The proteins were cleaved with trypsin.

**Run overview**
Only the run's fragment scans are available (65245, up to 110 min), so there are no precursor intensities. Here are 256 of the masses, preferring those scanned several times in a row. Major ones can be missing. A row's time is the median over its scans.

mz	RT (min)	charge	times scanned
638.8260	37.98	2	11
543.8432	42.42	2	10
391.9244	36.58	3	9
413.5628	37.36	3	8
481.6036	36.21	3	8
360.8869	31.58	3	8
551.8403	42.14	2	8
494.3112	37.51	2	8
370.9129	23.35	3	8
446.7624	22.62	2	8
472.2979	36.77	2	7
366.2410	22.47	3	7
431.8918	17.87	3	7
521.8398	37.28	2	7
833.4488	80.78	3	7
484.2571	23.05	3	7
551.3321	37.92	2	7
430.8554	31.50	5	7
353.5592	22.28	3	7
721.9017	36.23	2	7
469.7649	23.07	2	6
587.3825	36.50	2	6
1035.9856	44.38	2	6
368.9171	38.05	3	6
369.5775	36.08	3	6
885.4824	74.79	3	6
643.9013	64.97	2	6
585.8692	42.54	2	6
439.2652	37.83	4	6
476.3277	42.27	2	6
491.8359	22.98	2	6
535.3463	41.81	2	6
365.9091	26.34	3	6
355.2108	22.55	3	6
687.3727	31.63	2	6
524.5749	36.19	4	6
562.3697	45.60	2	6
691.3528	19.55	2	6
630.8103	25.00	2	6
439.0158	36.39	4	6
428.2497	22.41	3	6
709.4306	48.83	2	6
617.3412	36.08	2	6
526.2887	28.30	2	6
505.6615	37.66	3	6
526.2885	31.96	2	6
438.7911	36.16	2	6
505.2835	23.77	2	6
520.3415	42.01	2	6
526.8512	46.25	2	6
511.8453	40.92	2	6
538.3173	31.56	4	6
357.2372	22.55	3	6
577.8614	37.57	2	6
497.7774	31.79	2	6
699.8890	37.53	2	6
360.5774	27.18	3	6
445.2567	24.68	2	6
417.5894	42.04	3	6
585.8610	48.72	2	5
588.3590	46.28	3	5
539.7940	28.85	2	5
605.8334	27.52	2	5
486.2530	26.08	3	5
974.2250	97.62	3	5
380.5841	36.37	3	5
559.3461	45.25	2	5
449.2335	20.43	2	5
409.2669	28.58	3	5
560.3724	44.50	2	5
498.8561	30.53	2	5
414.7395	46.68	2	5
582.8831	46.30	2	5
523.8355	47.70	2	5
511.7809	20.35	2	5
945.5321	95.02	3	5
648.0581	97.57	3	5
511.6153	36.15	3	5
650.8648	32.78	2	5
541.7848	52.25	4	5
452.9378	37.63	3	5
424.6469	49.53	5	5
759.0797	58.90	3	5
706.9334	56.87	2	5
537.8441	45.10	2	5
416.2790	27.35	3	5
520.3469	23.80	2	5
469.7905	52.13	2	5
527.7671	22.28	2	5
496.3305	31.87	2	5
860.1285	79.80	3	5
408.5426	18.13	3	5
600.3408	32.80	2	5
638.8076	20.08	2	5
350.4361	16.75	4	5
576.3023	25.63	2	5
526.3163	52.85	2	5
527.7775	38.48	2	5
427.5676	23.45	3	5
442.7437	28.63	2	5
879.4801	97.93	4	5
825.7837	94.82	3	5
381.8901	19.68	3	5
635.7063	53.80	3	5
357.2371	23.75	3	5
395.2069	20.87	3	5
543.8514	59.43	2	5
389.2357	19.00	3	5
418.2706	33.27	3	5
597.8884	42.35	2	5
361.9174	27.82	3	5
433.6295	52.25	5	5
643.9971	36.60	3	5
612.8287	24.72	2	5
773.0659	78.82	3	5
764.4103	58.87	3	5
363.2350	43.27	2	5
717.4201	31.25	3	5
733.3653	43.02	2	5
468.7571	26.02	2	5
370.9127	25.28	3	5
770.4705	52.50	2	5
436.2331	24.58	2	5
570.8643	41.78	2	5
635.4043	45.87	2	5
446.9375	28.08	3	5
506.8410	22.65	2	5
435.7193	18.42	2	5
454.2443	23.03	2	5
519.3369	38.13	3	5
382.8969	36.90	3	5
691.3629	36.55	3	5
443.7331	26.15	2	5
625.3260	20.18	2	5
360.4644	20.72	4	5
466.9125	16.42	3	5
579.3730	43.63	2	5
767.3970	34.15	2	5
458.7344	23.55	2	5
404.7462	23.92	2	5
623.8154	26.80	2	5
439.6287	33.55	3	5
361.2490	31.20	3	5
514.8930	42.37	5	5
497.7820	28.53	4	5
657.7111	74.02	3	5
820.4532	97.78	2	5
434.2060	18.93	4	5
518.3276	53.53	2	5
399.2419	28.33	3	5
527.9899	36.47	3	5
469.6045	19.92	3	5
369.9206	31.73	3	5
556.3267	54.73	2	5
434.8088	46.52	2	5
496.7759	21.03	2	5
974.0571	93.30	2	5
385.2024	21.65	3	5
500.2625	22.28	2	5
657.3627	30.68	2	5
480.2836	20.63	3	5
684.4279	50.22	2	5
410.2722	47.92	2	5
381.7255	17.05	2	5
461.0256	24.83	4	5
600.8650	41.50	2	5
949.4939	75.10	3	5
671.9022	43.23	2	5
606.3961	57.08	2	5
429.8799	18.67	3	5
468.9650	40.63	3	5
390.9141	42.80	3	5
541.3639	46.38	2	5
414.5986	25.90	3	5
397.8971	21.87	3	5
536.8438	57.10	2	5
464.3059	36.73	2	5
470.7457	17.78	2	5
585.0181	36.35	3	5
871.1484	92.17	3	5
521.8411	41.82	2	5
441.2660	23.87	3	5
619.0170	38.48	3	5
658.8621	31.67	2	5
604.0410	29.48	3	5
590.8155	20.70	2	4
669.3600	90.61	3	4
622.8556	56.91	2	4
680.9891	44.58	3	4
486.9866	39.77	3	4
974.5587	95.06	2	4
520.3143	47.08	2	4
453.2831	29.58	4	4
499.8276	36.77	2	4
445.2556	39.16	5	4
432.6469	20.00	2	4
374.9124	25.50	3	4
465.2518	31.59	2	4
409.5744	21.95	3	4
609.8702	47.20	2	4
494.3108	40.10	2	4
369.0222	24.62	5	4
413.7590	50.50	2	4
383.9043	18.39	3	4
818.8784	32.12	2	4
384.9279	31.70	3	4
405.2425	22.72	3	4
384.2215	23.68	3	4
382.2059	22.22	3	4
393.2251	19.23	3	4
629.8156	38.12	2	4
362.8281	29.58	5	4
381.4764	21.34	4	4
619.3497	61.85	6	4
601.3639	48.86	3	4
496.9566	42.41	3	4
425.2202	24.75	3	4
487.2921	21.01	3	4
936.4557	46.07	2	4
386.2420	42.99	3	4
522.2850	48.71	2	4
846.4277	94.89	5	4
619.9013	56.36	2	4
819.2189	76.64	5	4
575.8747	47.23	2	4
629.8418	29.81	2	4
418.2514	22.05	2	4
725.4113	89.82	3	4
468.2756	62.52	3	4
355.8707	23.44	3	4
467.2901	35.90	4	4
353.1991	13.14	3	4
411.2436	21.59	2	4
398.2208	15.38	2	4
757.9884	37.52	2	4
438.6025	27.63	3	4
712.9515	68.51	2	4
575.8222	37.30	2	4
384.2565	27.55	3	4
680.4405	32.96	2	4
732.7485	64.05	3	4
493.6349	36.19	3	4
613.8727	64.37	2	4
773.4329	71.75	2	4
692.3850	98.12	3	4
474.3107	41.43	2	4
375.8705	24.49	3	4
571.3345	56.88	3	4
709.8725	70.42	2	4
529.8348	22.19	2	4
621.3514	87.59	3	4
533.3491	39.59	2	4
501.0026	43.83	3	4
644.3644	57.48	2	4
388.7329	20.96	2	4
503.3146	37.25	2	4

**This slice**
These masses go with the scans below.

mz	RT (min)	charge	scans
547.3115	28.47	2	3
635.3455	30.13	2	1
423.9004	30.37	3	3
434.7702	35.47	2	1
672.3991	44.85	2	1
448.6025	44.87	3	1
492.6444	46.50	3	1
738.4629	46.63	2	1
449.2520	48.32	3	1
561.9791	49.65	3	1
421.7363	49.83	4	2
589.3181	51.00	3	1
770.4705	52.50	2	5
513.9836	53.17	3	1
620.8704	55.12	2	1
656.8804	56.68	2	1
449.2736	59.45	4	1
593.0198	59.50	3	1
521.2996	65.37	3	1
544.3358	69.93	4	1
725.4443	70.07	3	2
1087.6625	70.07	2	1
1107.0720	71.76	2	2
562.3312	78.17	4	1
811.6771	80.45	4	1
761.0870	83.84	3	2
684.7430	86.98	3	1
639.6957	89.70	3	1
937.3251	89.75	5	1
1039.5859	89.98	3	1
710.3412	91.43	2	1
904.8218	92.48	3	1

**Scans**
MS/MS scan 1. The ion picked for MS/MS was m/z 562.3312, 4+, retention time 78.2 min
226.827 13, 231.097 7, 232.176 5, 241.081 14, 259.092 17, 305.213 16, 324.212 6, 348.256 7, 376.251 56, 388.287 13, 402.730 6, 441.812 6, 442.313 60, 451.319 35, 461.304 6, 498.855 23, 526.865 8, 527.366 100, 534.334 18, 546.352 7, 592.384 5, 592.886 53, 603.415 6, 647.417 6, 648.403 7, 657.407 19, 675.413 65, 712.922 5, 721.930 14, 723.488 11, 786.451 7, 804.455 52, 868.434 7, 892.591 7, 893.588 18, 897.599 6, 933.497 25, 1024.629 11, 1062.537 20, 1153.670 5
What each peak is: y1 = 451.319, y2++ = 442.313, y3++ = 498.855, y4++ = 527.366, y5++ = 592.886, y6++ = 657.407, y7++ = 721.930, y8++ = 786.451, b1 = 376.251, b3 = 675.413, b4 = 804.455, b5 = 933.497, b6 = 1062.537, y6-H2O++ = 648.403, y7-H2O++ = 712.922, a1 = 348.256, a2 = 534.334, a3 = 647.417, internal-EE-CO = 231.097, internal-EE-H2O = 241.081, internal-EE = 259.092, internal-GIK(tmtpro) = 603.415, whole tag = 305.213
Candidates:
#1 (tmtpro)-AWLEEEMGIK(tmtpro)K(tmtpro) (confident, 99%)

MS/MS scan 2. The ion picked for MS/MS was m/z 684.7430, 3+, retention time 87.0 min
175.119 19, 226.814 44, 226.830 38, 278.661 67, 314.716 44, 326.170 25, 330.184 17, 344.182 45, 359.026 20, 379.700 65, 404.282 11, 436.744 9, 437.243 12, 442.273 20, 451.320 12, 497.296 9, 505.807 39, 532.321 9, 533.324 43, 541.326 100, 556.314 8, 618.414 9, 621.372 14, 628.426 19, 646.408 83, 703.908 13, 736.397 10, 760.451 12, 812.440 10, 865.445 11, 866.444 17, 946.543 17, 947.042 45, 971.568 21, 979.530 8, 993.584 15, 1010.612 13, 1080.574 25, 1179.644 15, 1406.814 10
What each peak is: y1 = 175.119, y5 = 628.426, y5++ = 314.716, y9 = 1010.612, y9++ = 505.807, y10++ = 541.326, y13 = 1406.814, y13++ = 703.908, y14++ = 760.451, b1 = 404.282, b2 = 533.324, b3 = 646.408, b6 = 971.568, y9-NH3 = 993.584, y9-NH3++ = 497.296, y10-H2O++ = 532.321, y11-NH3 = 1179.644, a3 = 618.414, internal-PID = 326.170
Candidates:
#1 (tmtpro)-VEIPIDAPGIDALLRR (fairly confident, 90%)

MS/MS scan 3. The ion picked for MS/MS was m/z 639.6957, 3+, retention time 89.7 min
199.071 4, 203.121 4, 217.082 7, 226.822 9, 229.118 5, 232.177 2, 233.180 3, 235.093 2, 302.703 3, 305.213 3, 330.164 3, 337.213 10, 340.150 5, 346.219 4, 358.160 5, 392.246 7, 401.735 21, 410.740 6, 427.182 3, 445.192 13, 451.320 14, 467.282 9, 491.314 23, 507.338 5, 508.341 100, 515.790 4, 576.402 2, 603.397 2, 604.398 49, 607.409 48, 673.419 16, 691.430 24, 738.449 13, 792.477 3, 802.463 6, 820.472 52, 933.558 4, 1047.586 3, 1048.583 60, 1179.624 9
What each peak is: y1 = 451.320, y2 = 508.341, y3 = 607.409, y4 = 738.449, b1 = 392.246, b2 = 491.314, b3 = 604.398, b4 = 691.430, b5 = 820.472, b6 = 933.558, b7 = 1048.583, b8 = 1179.624, b4-H2O = 673.419, b5-H2O = 802.463, a3 = 576.402, a5 = 792.477, internal-SE-H2O = 199.071, internal-SE = 217.082, internal-LD = 229.118, internal-LSE = 330.164, internal-ELD-H2O = 340.150, internal-ELD = 358.160, internal-SELD = 445.192, whole tag = 305.213
Candidates:
#1 (tmtpro)-SVLSELDMMVGK(tmtpro) (confident, 99%)

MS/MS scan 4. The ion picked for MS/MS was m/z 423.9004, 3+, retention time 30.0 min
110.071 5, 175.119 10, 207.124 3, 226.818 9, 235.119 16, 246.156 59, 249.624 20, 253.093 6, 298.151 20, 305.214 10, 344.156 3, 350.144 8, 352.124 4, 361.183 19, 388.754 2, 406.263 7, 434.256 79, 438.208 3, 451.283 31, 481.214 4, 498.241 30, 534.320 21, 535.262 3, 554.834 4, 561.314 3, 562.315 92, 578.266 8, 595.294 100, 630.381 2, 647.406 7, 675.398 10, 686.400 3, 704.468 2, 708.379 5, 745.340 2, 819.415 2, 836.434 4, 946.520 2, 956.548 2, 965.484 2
What each peak is: y1 = 175.119, y2 = 246.156, y3 = 361.183, y4 = 498.241, y4++ = 249.624, y5 = 595.294, y5++ = 298.151, y6 = 708.379, y7 = 836.434, b1 = 434.256, b2 = 562.315, b3 = 675.398, y3-NH3 = 344.156, y4-NH3 = 481.214, y5-NH3 = 578.266, y7-NH3 = 819.415, a1 = 406.263, a2 = 534.320, a3 = 647.406, internal-PH-CO = 207.124, internal-PH = 235.119, internal-HD = 253.093, internal-PHD = 350.144, imm. H = 110.071, whole tag = 305.214
Candidates:
#1 (tmtpro)-EQIPHDAR (confident, 99%)

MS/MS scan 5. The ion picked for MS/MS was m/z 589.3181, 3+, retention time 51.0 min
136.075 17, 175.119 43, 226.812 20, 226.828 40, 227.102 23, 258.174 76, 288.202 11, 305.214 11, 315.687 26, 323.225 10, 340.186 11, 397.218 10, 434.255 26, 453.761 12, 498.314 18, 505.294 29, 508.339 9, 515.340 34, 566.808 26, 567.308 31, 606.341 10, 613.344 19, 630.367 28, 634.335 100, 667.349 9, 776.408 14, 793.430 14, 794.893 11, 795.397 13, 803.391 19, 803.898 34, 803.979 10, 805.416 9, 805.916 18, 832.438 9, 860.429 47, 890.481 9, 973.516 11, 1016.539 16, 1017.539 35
What each peak is: y1 = 175.119, y4 = 515.340, y4++ = 258.174, y5 = 630.367, y5++ = 315.687, y6 = 793.430, y6++ = 397.218, y7++ = 453.761, y9++ = 566.808, b1 = 434.255, b2 = 505.294, b3 = 634.335, b5 = 860.429, b6 = 973.516, y4-NH3 = 498.314, y5-NH3 = 613.344, y6-NH3 = 776.408, y8-H2O = 1017.539, a3 = 606.341, a5 = 832.438, internal-EP = 227.102, internal-PEI = 340.186, imm. Y = 136.075, whole tag = 305.214, y9++ isotope = 567.308
Candidates:
#1 (tmtpro)-EAEPEIYN(deam)AIRR (confident, 99%)

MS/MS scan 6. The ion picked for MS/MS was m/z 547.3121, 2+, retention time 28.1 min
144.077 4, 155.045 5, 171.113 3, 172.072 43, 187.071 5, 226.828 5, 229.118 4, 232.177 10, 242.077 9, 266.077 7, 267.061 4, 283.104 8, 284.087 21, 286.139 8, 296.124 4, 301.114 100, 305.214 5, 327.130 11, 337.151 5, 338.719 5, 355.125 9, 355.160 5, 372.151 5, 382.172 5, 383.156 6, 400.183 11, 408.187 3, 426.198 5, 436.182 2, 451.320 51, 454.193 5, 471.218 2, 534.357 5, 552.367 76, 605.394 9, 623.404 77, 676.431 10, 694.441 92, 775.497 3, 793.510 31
What each peak is: y1 = 451.320, y2 = 552.367, y3 = 623.404, y4 = 694.441, y5 = 793.510, b2 = 172.072, b3 = 301.114, b4 = 400.183, b5 = 471.218, y2-H2O = 534.357, y3-H2O = 605.394, y4-H2O = 676.431, y4-H2O++ = 338.719, y5-H2O = 775.497, b2-NH3 = 155.045, b3-H2O = 283.104, b3-NH3 = 284.087, b4-H2O = 382.172, b4-NH3 = 383.156, b5-NH3 = 454.193, a2 = 144.077, internal-VA = 171.113, internal-GE = 187.071, internal-EV = 229.118, internal-GEV = 286.139, whole tag = 305.214
Candidates:
#1 NGEVAATK(tmtpro) (confident, 99%)

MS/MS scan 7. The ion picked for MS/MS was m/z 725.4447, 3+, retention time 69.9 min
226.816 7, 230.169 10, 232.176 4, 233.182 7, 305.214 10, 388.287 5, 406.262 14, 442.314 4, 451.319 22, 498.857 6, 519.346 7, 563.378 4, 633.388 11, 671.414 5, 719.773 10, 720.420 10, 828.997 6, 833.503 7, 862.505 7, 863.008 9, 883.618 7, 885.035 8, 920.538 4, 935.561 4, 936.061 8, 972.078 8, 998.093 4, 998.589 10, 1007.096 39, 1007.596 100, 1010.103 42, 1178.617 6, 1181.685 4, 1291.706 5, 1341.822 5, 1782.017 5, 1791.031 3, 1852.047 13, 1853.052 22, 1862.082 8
What each peak is: y1 = 451.319, y2 = 883.618, y2++ = 442.314, y3++ = 498.857, y4++ = 563.378, y6 = 1341.822, y6++ = 671.414, y10++ = 885.035, b1 = 406.262, b2 = 519.346, b3 = 633.388, b4 = 720.420, b5 = 833.503, b6 = 920.538, b8 = 1178.617, b9 = 1291.706, b10++ = 862.505, precursor-NH3+++ = 719.773, whole tag = 305.214, b10++ isotope = 863.008
Candidates:
#1 (tmtpro)-TLNSLSEELK(tmtpro)K(tmtpro) (confident, 99%)

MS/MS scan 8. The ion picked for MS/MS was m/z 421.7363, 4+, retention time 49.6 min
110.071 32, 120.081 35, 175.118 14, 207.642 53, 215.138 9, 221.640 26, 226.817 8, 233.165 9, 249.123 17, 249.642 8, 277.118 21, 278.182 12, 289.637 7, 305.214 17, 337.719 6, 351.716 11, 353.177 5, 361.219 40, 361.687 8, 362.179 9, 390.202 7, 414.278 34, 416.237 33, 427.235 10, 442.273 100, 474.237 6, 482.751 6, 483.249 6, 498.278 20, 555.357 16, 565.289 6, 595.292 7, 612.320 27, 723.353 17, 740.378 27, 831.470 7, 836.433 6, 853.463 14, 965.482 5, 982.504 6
What each peak is: y1 = 175.118, y3 = 361.219, y4 = 498.278, y4++ = 249.642, y5 = 612.320, y6 = 740.378, y7 = 853.463, y7++ = 427.235, y8 = 982.504, y9++ = 565.289, b1 = 442.273, b1++ = 221.640, b2 = 555.357, b2++ = 278.182, b3++ = 351.716, b4 = 831.470, b4++ = 416.237, y5-NH3 = 595.292, y6-NH3 = 723.353, y6-H2O++ = 361.687, y6-NH3++ = 362.179, y7-NH3 = 836.433, y8-NH3 = 965.482, y8-H2O++ = 482.751, a1 = 414.278, internal-FE-CO = 249.123, internal-FE = 277.118, internal-LFE = 390.202, imm. H = 110.071, imm. F = 120.081, whole tag = 305.214, y8-H2O++ isotope = 483.249
Candidates:
#1 (tmtpro)-HLFEIQNHSVR (confident, 99%)

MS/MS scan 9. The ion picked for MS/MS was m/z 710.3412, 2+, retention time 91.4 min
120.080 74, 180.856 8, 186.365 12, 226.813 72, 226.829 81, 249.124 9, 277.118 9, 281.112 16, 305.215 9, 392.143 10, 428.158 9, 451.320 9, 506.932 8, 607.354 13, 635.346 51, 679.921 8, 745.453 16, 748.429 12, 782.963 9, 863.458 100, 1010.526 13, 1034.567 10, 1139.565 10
What each peak is: y2 = 281.112, b3 = 635.346, b4 = 748.429, b5 = 863.458, b6 = 1010.526, b7 = 1139.565, y3-H2O = 392.143, a3 = 607.354, internal-FE-CO = 249.124, internal-FE = 277.118, imm. F = 120.080, whole tag = 305.215
Candidates:
#1 (tmtpro)-GSWLDFEFD (confident, 99%)

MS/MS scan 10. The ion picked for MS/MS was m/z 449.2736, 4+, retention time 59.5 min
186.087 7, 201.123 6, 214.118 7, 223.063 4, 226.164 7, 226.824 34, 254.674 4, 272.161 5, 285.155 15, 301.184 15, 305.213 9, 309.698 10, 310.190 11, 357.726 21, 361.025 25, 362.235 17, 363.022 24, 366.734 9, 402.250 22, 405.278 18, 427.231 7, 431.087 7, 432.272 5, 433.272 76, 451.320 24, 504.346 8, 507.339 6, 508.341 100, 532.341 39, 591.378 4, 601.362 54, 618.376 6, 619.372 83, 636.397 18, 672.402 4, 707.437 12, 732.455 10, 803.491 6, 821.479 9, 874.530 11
What each peak is: y1 = 451.320, y1++ = 226.164, y2 = 508.341, y2++ = 254.674, y3 = 636.397, y4 = 707.437, y5 = 821.479, b1 = 362.235, b2 = 433.272, b3 = 532.341, b4 = 619.372, b5 = 732.455, b6 = 803.491, b7 = 874.530, y3-NH3++ = 310.190, y11-H2O++ = 672.402, b4-H2O = 601.362, a2 = 405.278, a3 = 504.346, a4 = 591.378, internal-NA = 186.087, internal-SL = 201.123, internal-VN = 214.118, internal-SLA = 272.161, internal-AVN = 285.155, whole tag = 305.213
Candidates:
#1 (tmtpro)-GAVSLAAVNAQGK(tmtpro) (confident, 99%)

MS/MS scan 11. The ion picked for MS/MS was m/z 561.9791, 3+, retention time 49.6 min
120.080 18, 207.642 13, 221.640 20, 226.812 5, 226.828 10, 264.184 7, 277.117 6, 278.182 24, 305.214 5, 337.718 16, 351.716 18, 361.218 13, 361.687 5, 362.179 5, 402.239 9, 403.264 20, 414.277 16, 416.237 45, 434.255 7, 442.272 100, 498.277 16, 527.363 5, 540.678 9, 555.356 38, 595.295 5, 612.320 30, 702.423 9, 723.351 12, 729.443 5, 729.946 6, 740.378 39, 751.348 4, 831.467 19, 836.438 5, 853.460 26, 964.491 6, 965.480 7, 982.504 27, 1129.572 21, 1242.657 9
Same neutral mass as scan 8, in a different charge state and at about the same time. Recurring here: that scan's b4, b4++, y3, y4, y5, y6, y7 and y8.
What each peak is: y3 = 361.218, y4 = 498.277, y5 = 612.320, y6 = 740.378, y7 = 853.460, y8 = 982.504, y9 = 1129.572, y10 = 1242.657, b1 = 442.272, b1++ = 221.640, b2 = 555.356, b2++ = 278.182, b3 = 702.423, b3++ = 351.716, b4 = 831.467, b4++ = 416.237, y5-NH3 = 595.295, y6-NH3 = 723.351, y6-H2O++ = 361.687, y6-NH3++ = 362.179, y7-NH3 = 836.438, y8-H2O = 964.491, y8-NH3 = 965.480, a1 = 414.277, a2 = 527.363, internal-FE = 277.117, imm. F = 120.080, whole tag = 305.214
Candidates:
#1 (tmtpro)-HLFEIQNHSVR (confident, 99%)

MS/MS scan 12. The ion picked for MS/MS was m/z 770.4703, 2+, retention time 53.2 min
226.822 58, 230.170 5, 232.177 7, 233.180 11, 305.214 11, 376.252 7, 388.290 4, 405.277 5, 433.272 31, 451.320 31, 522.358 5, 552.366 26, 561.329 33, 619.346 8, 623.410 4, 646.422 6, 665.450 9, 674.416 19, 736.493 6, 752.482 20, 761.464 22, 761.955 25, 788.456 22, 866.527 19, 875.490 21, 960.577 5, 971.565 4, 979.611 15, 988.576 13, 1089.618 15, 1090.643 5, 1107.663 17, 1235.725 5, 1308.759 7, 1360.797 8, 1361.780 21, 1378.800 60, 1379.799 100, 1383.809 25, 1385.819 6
What each peak is: y1 = 451.320, y2 = 552.366, y3 = 665.450, y4 = 752.482, y5 = 866.527, y6 = 979.611, y7 = 1107.663, b1 = 433.272, b2 = 561.329, b3 = 674.416, b4 = 788.456, b5 = 875.490, b6 = 988.576, b7 = 1089.618, y7-NH3 = 1090.643, a1 = 405.277, a3 = 646.422, a6 = 960.577, precursor-H2O++ = 761.464, precursor-NH3++ = 761.955, whole tag = 305.214
Candidates:
#1 (tmtpro)-QQLNSLTK(tmtpro) (confident, 99%)

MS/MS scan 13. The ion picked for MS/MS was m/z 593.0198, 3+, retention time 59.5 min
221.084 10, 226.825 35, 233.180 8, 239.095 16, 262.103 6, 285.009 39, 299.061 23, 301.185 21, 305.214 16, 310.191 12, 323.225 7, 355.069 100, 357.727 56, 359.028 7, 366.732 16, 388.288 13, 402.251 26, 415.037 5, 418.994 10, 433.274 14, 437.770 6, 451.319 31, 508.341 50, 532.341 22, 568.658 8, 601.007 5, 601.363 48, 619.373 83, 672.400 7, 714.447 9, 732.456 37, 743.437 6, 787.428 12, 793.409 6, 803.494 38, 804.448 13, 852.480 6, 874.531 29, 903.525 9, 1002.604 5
Against scan 10, the neutral mass is about 17.03 Da lighter. Shared peaks include scan 10's b2, b3, b4, b5, b6, b7, y1 and y2. Shifted by that mass: that scan's y5 to 804.448.
What each peak is: y1 = 451.319, y2 = 508.341, y5 = 804.448, y6 = 903.525, b2 = 433.274, b3 = 532.341, b4 = 619.373, b5 = 732.456, b6 = 803.494, b7 = 874.531, y3-NH3++ = 310.191, y5-NH3 = 787.428, b4-H2O = 601.363, b5-H2O = 714.447, whole tag = 305.214
Candidates:
#1 (tmtpro)-GAVSLAAVN(-nh3)AQGK(tmtpro) (leaning, 65%)
#2 (tmtpro)-GAVSLAAVNAQ(-nh3)GK(tmtpro) (doubtful, 10%)
The doubt is over which residue is modified.

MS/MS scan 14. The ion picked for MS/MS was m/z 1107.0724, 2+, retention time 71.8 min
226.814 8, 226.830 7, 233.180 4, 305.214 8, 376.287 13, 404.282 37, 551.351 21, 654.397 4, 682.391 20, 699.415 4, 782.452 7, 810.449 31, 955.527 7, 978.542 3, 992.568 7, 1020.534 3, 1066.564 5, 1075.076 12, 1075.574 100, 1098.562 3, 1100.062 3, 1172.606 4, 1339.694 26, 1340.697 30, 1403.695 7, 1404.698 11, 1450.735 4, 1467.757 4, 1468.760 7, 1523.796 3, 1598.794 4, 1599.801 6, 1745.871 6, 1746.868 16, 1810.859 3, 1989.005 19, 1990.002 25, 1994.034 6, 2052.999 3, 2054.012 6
What each peak is: y15 = 1403.695, b1 = 404.282, b2 = 551.351, b3 = 682.391, b4 = 810.449, b6 = 978.542, y11-CH4SO = 955.527, y15-CH4SO = 1339.694, y16-CH4SO = 1467.757, y17-CH4SO = 1598.794, y18-CH4SO = 1745.871, a1 = 376.287, a3 = 654.397, a4 = 782.452, precursor-CH4SO++ = 1075.076, precursor-NH3++ = 1098.562, whole tag = 305.214, y15-CH4SO isotope = 1340.697, y15 isotope = 1404.698, y16-CH4SO isotope = 1468.760, y17-CH4SO isotope = 1599.801
Candidates:
#1 (tmtpro)-VFMQPASEGTGIIAGGAM(ox)R (fairly confident, 90%)

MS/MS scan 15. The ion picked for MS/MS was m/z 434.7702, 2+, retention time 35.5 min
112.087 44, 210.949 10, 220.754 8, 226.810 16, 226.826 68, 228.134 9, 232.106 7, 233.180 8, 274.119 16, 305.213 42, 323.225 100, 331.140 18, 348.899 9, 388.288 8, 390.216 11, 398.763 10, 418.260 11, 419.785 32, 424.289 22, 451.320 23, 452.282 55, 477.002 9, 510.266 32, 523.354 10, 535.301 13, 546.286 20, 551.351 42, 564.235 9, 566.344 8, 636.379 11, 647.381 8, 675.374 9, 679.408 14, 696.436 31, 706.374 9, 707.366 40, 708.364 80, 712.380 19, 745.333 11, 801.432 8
What each peak is: no ion series assigned
Candidates: no reliable match

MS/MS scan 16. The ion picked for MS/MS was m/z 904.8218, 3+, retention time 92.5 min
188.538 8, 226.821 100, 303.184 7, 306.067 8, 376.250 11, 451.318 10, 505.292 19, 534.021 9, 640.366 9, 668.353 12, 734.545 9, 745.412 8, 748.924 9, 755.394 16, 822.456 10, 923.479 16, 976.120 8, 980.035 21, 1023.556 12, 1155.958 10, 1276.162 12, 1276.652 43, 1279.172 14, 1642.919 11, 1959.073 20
What each peak is: y1 = 451.318, y11 = 1642.919, b1 = 376.250, b2 = 505.292, b3 = 668.353, b4 = 755.394, b6 = 923.479, a3 = 640.366
Candidates:
#1 (tmtpro)-AEYSPAFFGEELFAELRK(tmtpro) (fairly confident, 90%)

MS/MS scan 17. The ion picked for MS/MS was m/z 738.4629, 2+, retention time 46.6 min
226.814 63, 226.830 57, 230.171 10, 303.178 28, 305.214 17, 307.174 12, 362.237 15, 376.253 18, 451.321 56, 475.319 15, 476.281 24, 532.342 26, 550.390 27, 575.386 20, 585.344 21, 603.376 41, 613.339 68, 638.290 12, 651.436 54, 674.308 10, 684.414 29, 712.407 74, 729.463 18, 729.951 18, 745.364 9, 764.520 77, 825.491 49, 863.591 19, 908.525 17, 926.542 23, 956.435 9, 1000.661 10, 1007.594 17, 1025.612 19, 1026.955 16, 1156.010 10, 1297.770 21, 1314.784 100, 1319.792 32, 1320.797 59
What each peak is: y1 = 451.321, y2 = 550.390, y3 = 651.436, y4 = 764.520, y5 = 863.591, y6 = 1000.661, b1 = 362.237, b2 = 476.281, b3 = 613.339, b4 = 712.407, b5 = 825.491, b6 = 926.542, b7 = 1025.612, b6-H2O = 908.525, b7-H2O = 1007.594, a3 = 585.344, a4 = 684.414, precursor-H2O++ = 729.463, precursor-NH3++ = 729.951, whole tag = 305.214
Candidates:
#1 (tmtpro)-GNHVLTVK(tmtpro) (confident, 99%)

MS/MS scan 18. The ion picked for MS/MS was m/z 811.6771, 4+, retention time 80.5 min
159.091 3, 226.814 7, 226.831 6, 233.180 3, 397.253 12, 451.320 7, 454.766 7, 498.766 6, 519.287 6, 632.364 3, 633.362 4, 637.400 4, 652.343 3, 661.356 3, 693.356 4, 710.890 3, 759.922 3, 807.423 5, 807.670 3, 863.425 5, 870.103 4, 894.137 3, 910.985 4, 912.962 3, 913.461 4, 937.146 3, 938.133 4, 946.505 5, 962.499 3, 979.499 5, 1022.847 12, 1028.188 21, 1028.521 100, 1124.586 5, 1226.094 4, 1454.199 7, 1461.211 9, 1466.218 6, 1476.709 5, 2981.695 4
What each peak is: y1 = 451.320, y2 = 637.400, y3++ = 397.253, y4++ = 454.766, y5++ = 519.287, y12++ = 863.425, y13++ = 912.962, y14++ = 962.499, y17++ = 1124.586, b3 = 693.356, b5++ = 498.766, b10++ = 759.922, b14++ = 910.985, b15++ = 946.505, b19++ = 1226.094, b5-NH3 = 979.499, b8-NH3++ = 652.343, precursor-NH3++++ = 807.423, imm. W = 159.091, precursor-NH3++++ isotope = 807.670, y13++ isotope = 913.461
Candidates:
#1 (tmtpro)-MEQFRPNLVVSGASAWEEDRWK(tmtpro) (confident, 99%)

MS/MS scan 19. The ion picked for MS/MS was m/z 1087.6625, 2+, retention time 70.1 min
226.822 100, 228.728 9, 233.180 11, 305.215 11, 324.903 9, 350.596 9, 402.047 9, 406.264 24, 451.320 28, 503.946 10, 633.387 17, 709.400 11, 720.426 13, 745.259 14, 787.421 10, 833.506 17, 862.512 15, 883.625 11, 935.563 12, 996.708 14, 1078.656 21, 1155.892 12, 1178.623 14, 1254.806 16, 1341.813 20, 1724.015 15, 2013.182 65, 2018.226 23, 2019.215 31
The same neutral mass as scan 7, in a different charge state and at about the same time. The peaks in common include that scan's b3, b4, b5, b8, b10++, y1, y2 and y6.
What each peak is: y1 = 451.320, y2 = 883.625, y3 = 996.708, y5 = 1254.806, y6 = 1341.813, b1 = 406.264, b3 = 633.387, b4 = 720.426, b5 = 833.506, b8 = 1178.623, b10 = 1724.015, b10++ = 862.512, precursor-H2O++ = 1078.656, whole tag = 305.215
Candidates:
#1 (tmtpro)-TLNSLSEELK(tmtpro)K(tmtpro) (confident, 99%)

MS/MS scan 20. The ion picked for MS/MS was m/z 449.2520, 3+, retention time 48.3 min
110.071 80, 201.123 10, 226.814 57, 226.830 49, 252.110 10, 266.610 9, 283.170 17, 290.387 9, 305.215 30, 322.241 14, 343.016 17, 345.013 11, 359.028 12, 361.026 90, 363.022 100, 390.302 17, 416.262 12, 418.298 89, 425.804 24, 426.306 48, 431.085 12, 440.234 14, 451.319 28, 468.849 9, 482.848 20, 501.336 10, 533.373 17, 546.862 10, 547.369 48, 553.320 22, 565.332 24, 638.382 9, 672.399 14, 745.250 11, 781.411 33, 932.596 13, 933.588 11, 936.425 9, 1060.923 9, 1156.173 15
What each peak is: y3 = 440.234, y4 = 553.320, y6 = 781.411, b1 = 418.298, b2 = 565.332, b2-CH4SO = 501.336, a1 = 390.302, imm. H = 110.071, whole tag = 305.215
Candidates:
#1 (tmtpro)-IM(ox)PMLQHR (confident, 98%)

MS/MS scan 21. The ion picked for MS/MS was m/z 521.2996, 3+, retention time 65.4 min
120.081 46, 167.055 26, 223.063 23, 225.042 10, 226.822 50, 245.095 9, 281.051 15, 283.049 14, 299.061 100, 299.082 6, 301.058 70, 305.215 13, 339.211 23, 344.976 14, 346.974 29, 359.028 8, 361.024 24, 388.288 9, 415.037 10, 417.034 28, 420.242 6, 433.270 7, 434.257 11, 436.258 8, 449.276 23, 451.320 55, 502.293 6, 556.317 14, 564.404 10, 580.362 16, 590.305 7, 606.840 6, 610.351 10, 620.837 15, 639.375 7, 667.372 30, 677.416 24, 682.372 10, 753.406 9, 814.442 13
What each peak is: y1 = 451.320, y2 = 580.362, y3 = 677.416, y3++ = 339.211, b1 = 433.270, b3 = 667.372, b4 = 814.442, b2-H2O = 502.293, a3 = 639.375, imm. F = 120.081, whole tag = 305.215
Candidates:
#1 (tmtpro)-QSFFAPEK(tmtpro) (confident, 99%)

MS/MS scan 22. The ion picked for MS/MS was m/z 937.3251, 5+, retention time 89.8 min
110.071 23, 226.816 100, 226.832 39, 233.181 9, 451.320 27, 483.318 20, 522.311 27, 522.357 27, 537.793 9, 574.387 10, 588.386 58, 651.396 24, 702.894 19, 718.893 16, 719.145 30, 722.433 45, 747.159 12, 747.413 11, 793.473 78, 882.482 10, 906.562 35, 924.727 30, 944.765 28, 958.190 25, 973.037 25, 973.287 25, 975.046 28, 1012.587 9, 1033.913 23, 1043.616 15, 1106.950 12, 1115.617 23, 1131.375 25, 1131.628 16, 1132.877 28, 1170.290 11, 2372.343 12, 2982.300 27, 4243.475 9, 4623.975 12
What each peak is: y1 = 451.320, y2 = 522.357, y3 = 651.396, y4 = 722.433, y5 = 793.473, y6 = 906.562, y7 = 1043.616, y7++ = 522.311, b3++ = 483.318, b5++ = 588.386, b16+++ = 958.190, imm. H = 110.071
Candidates:
#1 (tmtpro)-VK(tmtpro)EPLPDEYELM(ox)K(tmtpro)ENQILYTYLHLAAEAK(tmtpro) selected as M+1 (leaning, 80%)
#2 (tmtpro)-VK(tmtpro)EPLP(ox)DEYELMK(tmtpro)ENQILYTYLHLAAEAK(tmtpro) selected as M+1 (doubtful, 5%)
The doubt is over which residue is modified.

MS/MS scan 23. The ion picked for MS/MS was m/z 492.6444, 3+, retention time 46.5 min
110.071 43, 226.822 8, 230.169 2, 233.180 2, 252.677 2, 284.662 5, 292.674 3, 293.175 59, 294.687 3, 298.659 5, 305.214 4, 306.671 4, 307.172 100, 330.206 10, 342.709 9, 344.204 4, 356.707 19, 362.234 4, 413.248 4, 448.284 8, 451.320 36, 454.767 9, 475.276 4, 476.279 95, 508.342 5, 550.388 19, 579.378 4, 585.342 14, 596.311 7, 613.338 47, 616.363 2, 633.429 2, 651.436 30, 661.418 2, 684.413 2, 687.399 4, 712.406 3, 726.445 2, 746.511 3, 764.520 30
The same neutral mass as scan 17, at another charge and at about the same time. Shared peaks include that scan's b1, b2, b3, b4, y1, y2, y3 and y4.
What each peak is: y1 = 451.320, y2 = 550.388, y3 = 651.436, y4 = 764.520, b1 = 362.234, b2 = 476.279, b3 = 613.338, b3++ = 307.172, b4 = 712.406, b4++ = 356.707, b5++ = 413.248, y3-H2O = 633.429, y4-H2O = 746.511, b3-NH3 = 596.311, b3-NH3++ = 298.659, b6-H2O++ = 454.767, a2 = 448.284, a3 = 585.342, a4 = 684.413, imm. H = 110.071, whole tag = 305.214
Candidates:
#1 (tmtpro)-GNHVLTVK(tmtpro) (confident, 99%)

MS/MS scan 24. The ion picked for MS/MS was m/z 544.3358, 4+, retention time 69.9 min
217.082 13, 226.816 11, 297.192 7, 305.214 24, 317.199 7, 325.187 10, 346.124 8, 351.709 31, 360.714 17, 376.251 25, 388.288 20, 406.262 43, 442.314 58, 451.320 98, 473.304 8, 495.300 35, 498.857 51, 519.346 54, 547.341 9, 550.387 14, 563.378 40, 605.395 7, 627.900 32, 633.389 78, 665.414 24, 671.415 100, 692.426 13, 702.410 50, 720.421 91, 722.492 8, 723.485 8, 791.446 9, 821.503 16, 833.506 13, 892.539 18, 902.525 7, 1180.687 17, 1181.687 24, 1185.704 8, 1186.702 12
Same neutral mass as scan 7, at another charge and at about the same time. Shared peaks include that scan's b3, b4, b5, y1, y2++, y3++, y4++ and y6++.
What each peak is: y1 = 451.320, y2++ = 442.314, y3++ = 498.857, y4++ = 563.378, y5++ = 627.900, y6++ = 671.415, b1 = 406.262, b2 = 519.346, b3 = 633.389, b4 = 720.421, b5 = 833.506, b4-H2O = 702.410, b6-H2O = 902.525, a3 = 605.395, a4 = 692.426, internal-SE = 217.082, internal-SEE = 346.124, whole tag = 305.214
Candidates:
#1 (tmtpro)-TLNSLSEELK(tmtpro)K(tmtpro) (confident, 99%)

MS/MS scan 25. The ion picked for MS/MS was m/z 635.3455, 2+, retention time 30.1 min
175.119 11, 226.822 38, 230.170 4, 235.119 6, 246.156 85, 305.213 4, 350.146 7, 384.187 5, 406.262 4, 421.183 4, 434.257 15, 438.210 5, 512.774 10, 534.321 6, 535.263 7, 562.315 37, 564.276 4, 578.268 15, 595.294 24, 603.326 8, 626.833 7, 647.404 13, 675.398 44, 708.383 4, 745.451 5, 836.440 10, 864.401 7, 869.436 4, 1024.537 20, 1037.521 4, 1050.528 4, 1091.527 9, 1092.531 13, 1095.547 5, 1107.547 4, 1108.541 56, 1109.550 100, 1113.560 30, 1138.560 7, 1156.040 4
The same neutral mass as scan 4, in a different charge state and at about the same time. Shared peaks include scan 4's b1, b2, b3, y1, y2, y5, y6 and y7.
What each peak is: y1 = 175.119, y2 = 246.156, y5 = 595.294, y6 = 708.383, y7 = 836.440, b1 = 434.257, b2 = 562.315, b3 = 675.398, b6 = 1024.537, b6++ = 512.774, y5-NH3 = 578.268, a1 = 406.262, a2 = 534.321, a3 = 647.404, precursor-NH3++ = 626.833, internal-PH = 235.119, internal-PHD = 350.146, internal-PHDA = 421.183, whole tag = 305.213
Candidates:
#1 (tmtpro)-EQIPHDAR (confident, 98%)

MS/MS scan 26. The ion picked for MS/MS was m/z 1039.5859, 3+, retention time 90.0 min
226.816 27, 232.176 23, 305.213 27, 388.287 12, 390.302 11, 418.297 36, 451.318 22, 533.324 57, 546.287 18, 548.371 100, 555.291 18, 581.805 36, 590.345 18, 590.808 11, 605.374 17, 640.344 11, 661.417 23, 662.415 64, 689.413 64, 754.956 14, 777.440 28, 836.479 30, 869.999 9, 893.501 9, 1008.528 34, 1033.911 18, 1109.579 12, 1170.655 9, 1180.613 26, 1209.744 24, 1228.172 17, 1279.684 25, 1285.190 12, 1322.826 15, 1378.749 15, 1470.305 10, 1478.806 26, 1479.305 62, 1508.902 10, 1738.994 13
What each peak is: y1 = 451.318, y2 = 548.371, y3 = 662.415, y4 = 777.440, y5 = 1209.744, y5++ = 605.374, y6 = 1322.826, y7 = 1508.902, y7++ = 754.956, y9 = 1738.994, y9++ = 869.999, b1 = 418.297, b2 = 533.324, b3 = 590.345, b4 = 689.413, b5 = 836.479, b6 = 893.501, b7 = 1008.528, b8 = 1109.579, b9 = 1180.613, b10 = 1279.684, b11 = 1378.749, b16++ = 1170.655, b17++ = 1228.172, b18++ = 1285.190, a1 = 390.302, a4 = 661.417, precursor-NH3+++ = 1033.911, whole tag = 305.213
Candidates:
#1 (tmtpro)-IDGVFGDTAVVTEWLK(tmtpro)DNPK(tmtpro) (confident, 99%)

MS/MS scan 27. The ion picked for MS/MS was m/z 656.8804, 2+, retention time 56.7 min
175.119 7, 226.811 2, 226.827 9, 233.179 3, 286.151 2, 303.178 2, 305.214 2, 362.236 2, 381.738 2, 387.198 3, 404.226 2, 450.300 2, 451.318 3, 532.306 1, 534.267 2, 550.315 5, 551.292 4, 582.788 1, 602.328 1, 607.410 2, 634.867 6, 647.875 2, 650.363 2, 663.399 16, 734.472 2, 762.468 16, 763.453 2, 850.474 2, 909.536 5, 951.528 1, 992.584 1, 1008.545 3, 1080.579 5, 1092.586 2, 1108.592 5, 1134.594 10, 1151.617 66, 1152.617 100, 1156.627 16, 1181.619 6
What each peak is: y1 = 175.119, y2 = 303.178, y3 = 404.226, y4 = 551.292, y5 = 650.363, y6 = 763.453, y7 = 850.474, y8 = 951.528, b1 = 362.236, b3 = 550.315, b4 = 663.399, b5 = 762.468, b6 = 909.536, y2-NH3 = 286.151, y3-NH3 = 387.198, y4-NH3 = 534.267, b3-H2O = 532.306, a5 = 734.472, precursor-H2O++ = 647.875, whole tag = 305.214
Candidates:
#1 (tmtpro)-GTSLVFTQR (confident, 99%)

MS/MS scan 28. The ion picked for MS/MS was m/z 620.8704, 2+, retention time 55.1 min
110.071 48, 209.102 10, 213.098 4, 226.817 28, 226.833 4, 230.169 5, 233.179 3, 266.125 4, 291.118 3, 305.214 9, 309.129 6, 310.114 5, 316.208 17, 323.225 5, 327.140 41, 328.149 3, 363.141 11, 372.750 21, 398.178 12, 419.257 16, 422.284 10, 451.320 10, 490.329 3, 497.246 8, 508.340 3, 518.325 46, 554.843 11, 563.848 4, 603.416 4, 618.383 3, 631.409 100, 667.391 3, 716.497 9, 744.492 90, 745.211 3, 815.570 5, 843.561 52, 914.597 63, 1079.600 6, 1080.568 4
What each peak is: y3 = 327.140, y4 = 398.178, y5 = 497.246, b1 = 419.257, b2 = 518.325, b3 = 631.409, b4 = 744.492, b5 = 843.561, b6 = 914.597, b8++ = 554.843, y3-H2O = 309.129, y3-NH3 = 310.114, a2 = 490.329, a3 = 603.416, a4 = 716.497, a5 = 815.570, internal-AH = 209.102, internal-AHG = 266.125, imm. H = 110.071, whole tag = 305.214
Candidates:
#1 (tmtpro)-NVLIVAHGN (confident, 99%)

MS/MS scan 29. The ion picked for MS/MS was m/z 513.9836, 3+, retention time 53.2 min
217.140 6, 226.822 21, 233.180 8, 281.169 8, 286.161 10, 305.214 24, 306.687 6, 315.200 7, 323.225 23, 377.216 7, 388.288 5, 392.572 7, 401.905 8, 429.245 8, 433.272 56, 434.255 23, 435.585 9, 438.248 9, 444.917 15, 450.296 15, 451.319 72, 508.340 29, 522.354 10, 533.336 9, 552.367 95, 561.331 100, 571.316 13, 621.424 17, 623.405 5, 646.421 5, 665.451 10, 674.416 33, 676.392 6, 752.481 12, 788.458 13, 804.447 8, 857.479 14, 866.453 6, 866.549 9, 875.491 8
The same neutral mass as scan 12, in a different charge state and at about the same time. Recurring here: scan 12's b2, b3, b4, b5, y1, y2, y3 and y4.
What each peak is: y1 = 451.319, y2 = 552.367, y3 = 665.451, y4 = 752.481, b1 = 433.272, b2 = 561.331, b3 = 674.416, b4 = 788.458, b5 = 875.491, b5-H2O = 857.479, a2 = 533.336, a3 = 646.421, whole tag = 305.214
Candidates:
#1 (tmtpro)-QQLNSLTK(tmtpro) (confident, 99%)

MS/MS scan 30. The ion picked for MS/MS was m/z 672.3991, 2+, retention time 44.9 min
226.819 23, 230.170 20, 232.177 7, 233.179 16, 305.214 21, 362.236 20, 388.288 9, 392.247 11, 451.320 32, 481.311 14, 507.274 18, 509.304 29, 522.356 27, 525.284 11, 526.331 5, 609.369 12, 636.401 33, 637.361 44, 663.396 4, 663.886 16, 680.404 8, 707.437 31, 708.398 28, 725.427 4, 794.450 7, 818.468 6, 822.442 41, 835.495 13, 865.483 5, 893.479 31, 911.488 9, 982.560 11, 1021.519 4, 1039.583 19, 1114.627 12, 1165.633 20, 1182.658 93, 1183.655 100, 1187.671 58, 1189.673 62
What each peak is: y1 = 451.320, y2 = 522.356, y3 = 636.401, y4 = 707.437, y5 = 835.495, y6 = 982.560, b1 = 362.236, b2 = 509.304, b3 = 637.361, b4 = 708.398, b5 = 822.442, b6 = 893.479, y5-NH3 = 818.468, a2 = 481.311, a3 = 609.369, a4 = 680.404, a5 = 794.450, a6 = 865.483, precursor-H2O++ = 663.396, precursor-NH3++ = 663.886, whole tag = 305.214
Candidates:
#1 (tmtpro)-GFQANAK(tmtpro) (confident, 99%)

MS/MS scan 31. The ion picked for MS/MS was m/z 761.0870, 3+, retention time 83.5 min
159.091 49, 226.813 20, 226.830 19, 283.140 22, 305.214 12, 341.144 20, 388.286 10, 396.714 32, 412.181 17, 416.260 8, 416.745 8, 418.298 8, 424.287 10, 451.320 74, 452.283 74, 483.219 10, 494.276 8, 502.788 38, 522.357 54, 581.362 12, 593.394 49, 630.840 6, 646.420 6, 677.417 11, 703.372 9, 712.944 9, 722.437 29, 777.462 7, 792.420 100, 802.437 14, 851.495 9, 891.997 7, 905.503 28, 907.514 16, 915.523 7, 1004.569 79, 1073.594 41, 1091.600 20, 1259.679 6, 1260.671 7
What each peak is: y1 = 451.320, y2 = 522.357, y3 = 593.394, y4 = 722.437, y6 = 907.514, y7++ = 502.788, b1 = 452.283, b4 = 792.420, b5 = 905.503, b6 = 1004.569, b7 = 1091.600, y5-H2O++ = 416.745, y7-NH3++ = 494.276, b7-H2O = 1073.594, b8-H2O = 1259.679, a1 = 424.287, internal-PGQ = 283.140, internal-PQD = 341.144, internal-PGQE = 412.181, internal-PGQEA = 483.219, imm. W = 159.091, whole tag = 305.214
Candidates:
#1 (tmtpro)-FPQDIVSWPGQEAAK(tmtpro) (confident, 99%)

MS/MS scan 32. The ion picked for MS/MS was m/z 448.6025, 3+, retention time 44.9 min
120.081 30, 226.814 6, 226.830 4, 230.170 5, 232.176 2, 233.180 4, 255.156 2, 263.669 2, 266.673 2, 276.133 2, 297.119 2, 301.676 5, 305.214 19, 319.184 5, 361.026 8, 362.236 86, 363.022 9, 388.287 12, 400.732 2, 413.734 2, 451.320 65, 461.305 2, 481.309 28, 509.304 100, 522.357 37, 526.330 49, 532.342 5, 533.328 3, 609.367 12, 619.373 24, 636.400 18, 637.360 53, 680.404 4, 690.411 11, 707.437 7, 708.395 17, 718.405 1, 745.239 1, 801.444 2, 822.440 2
Same neutral mass as scan 30, in a different charge state and at about the same time. Recurring here: that scan's b2, b3, b4, b5, y1, y2, y3 and y4.
What each peak is: y1 = 451.320, y2 = 522.357, y3 = 636.400, y4 = 707.437, b1 = 362.236, b2 = 509.304, b3 = 637.360, b4 = 708.395, b5 = 822.440, y3-NH3 = 619.373, y4-NH3 = 690.411, a2 = 481.309, a3 = 609.367, a4 = 680.404, internal-FQ = 276.133, imm. F = 120.081, whole tag = 305.214
Candidates:
#1 (tmtpro)-GFQANAK(tmtpro) (confident, 99%)

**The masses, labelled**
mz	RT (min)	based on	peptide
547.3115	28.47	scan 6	NGEVAATK(tmtpro)
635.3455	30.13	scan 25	(tmtpro)-EQIPHDAR
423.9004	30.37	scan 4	(tmtpro)-EQIPHDAR
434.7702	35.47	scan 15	unknown
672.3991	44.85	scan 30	(tmtpro)-GFQANAK(tmtpro)
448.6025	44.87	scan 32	(tmtpro)-GFQANAK(tmtpro)
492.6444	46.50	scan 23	(tmtpro)-GNHVLTVK(tmtpro)
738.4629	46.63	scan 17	(tmtpro)-GNHVLTVK(tmtpro)
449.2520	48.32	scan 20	(tmtpro)-IM(ox)PMLQHR
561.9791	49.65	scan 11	(tmtpro)-HLFEIQNHSVR
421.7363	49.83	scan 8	(tmtpro)-HLFEIQNHSVR
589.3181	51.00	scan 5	(tmtpro)-EAEPEIYN(deam)AIRR
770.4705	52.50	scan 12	(tmtpro)-QQLNSLTK(tmtpro)
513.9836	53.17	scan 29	(tmtpro)-QQLNSLTK(tmtpro)
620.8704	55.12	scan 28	(tmtpro)-NVLIVAHGN
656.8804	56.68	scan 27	(tmtpro)-GTSLVFTQR
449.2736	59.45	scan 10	(tmtpro)-GAVSLAAVNAQGK(tmtpro)
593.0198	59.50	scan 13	(tmtpro)-GAVSLAAVN(-nh3)AQGK(tmtpro) (uncertain)
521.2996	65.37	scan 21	(tmtpro)-QSFFAPEK(tmtpro)
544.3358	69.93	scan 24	(tmtpro)-TLNSLSEELK(tmtpro)K(tmtpro)
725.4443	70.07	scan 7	(tmtpro)-TLNSLSEELK(tmtpro)K(tmtpro)
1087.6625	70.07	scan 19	(tmtpro)-TLNSLSEELK(tmtpro)K(tmtpro)
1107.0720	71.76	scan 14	(tmtpro)-VFMQPASEGTGIIAGGAM(ox)R
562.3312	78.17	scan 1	(tmtpro)-AWLEEEMGIK(tmtpro)K(tmtpro)
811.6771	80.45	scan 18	(tmtpro)-MEQFRPNLVVSGASAWEEDRWK(tmtpro)
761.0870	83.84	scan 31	(tmtpro)-FPQDIVSWPGQEAAK(tmtpro)
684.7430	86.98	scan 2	(tmtpro)-VEIPIDAPGIDALLRR
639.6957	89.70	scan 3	(tmtpro)-SVLSELDMMVGK(tmtpro)
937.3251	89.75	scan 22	(tmtpro)-VK(tmtpro)EPLPDEYELM(ox)K(tmtpro)ENQILYTYLHLAAEAK(tmtpro) selected as M+1 (site uncertain)
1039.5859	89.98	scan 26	(tmtpro)-IDGVFGDTAVVTEWLK(tmtpro)DNPK(tmtpro)
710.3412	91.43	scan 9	(tmtpro)-GSWLDFEFD
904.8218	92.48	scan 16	(tmtpro)-AEYSPAFFGEELFAELRK(tmtpro)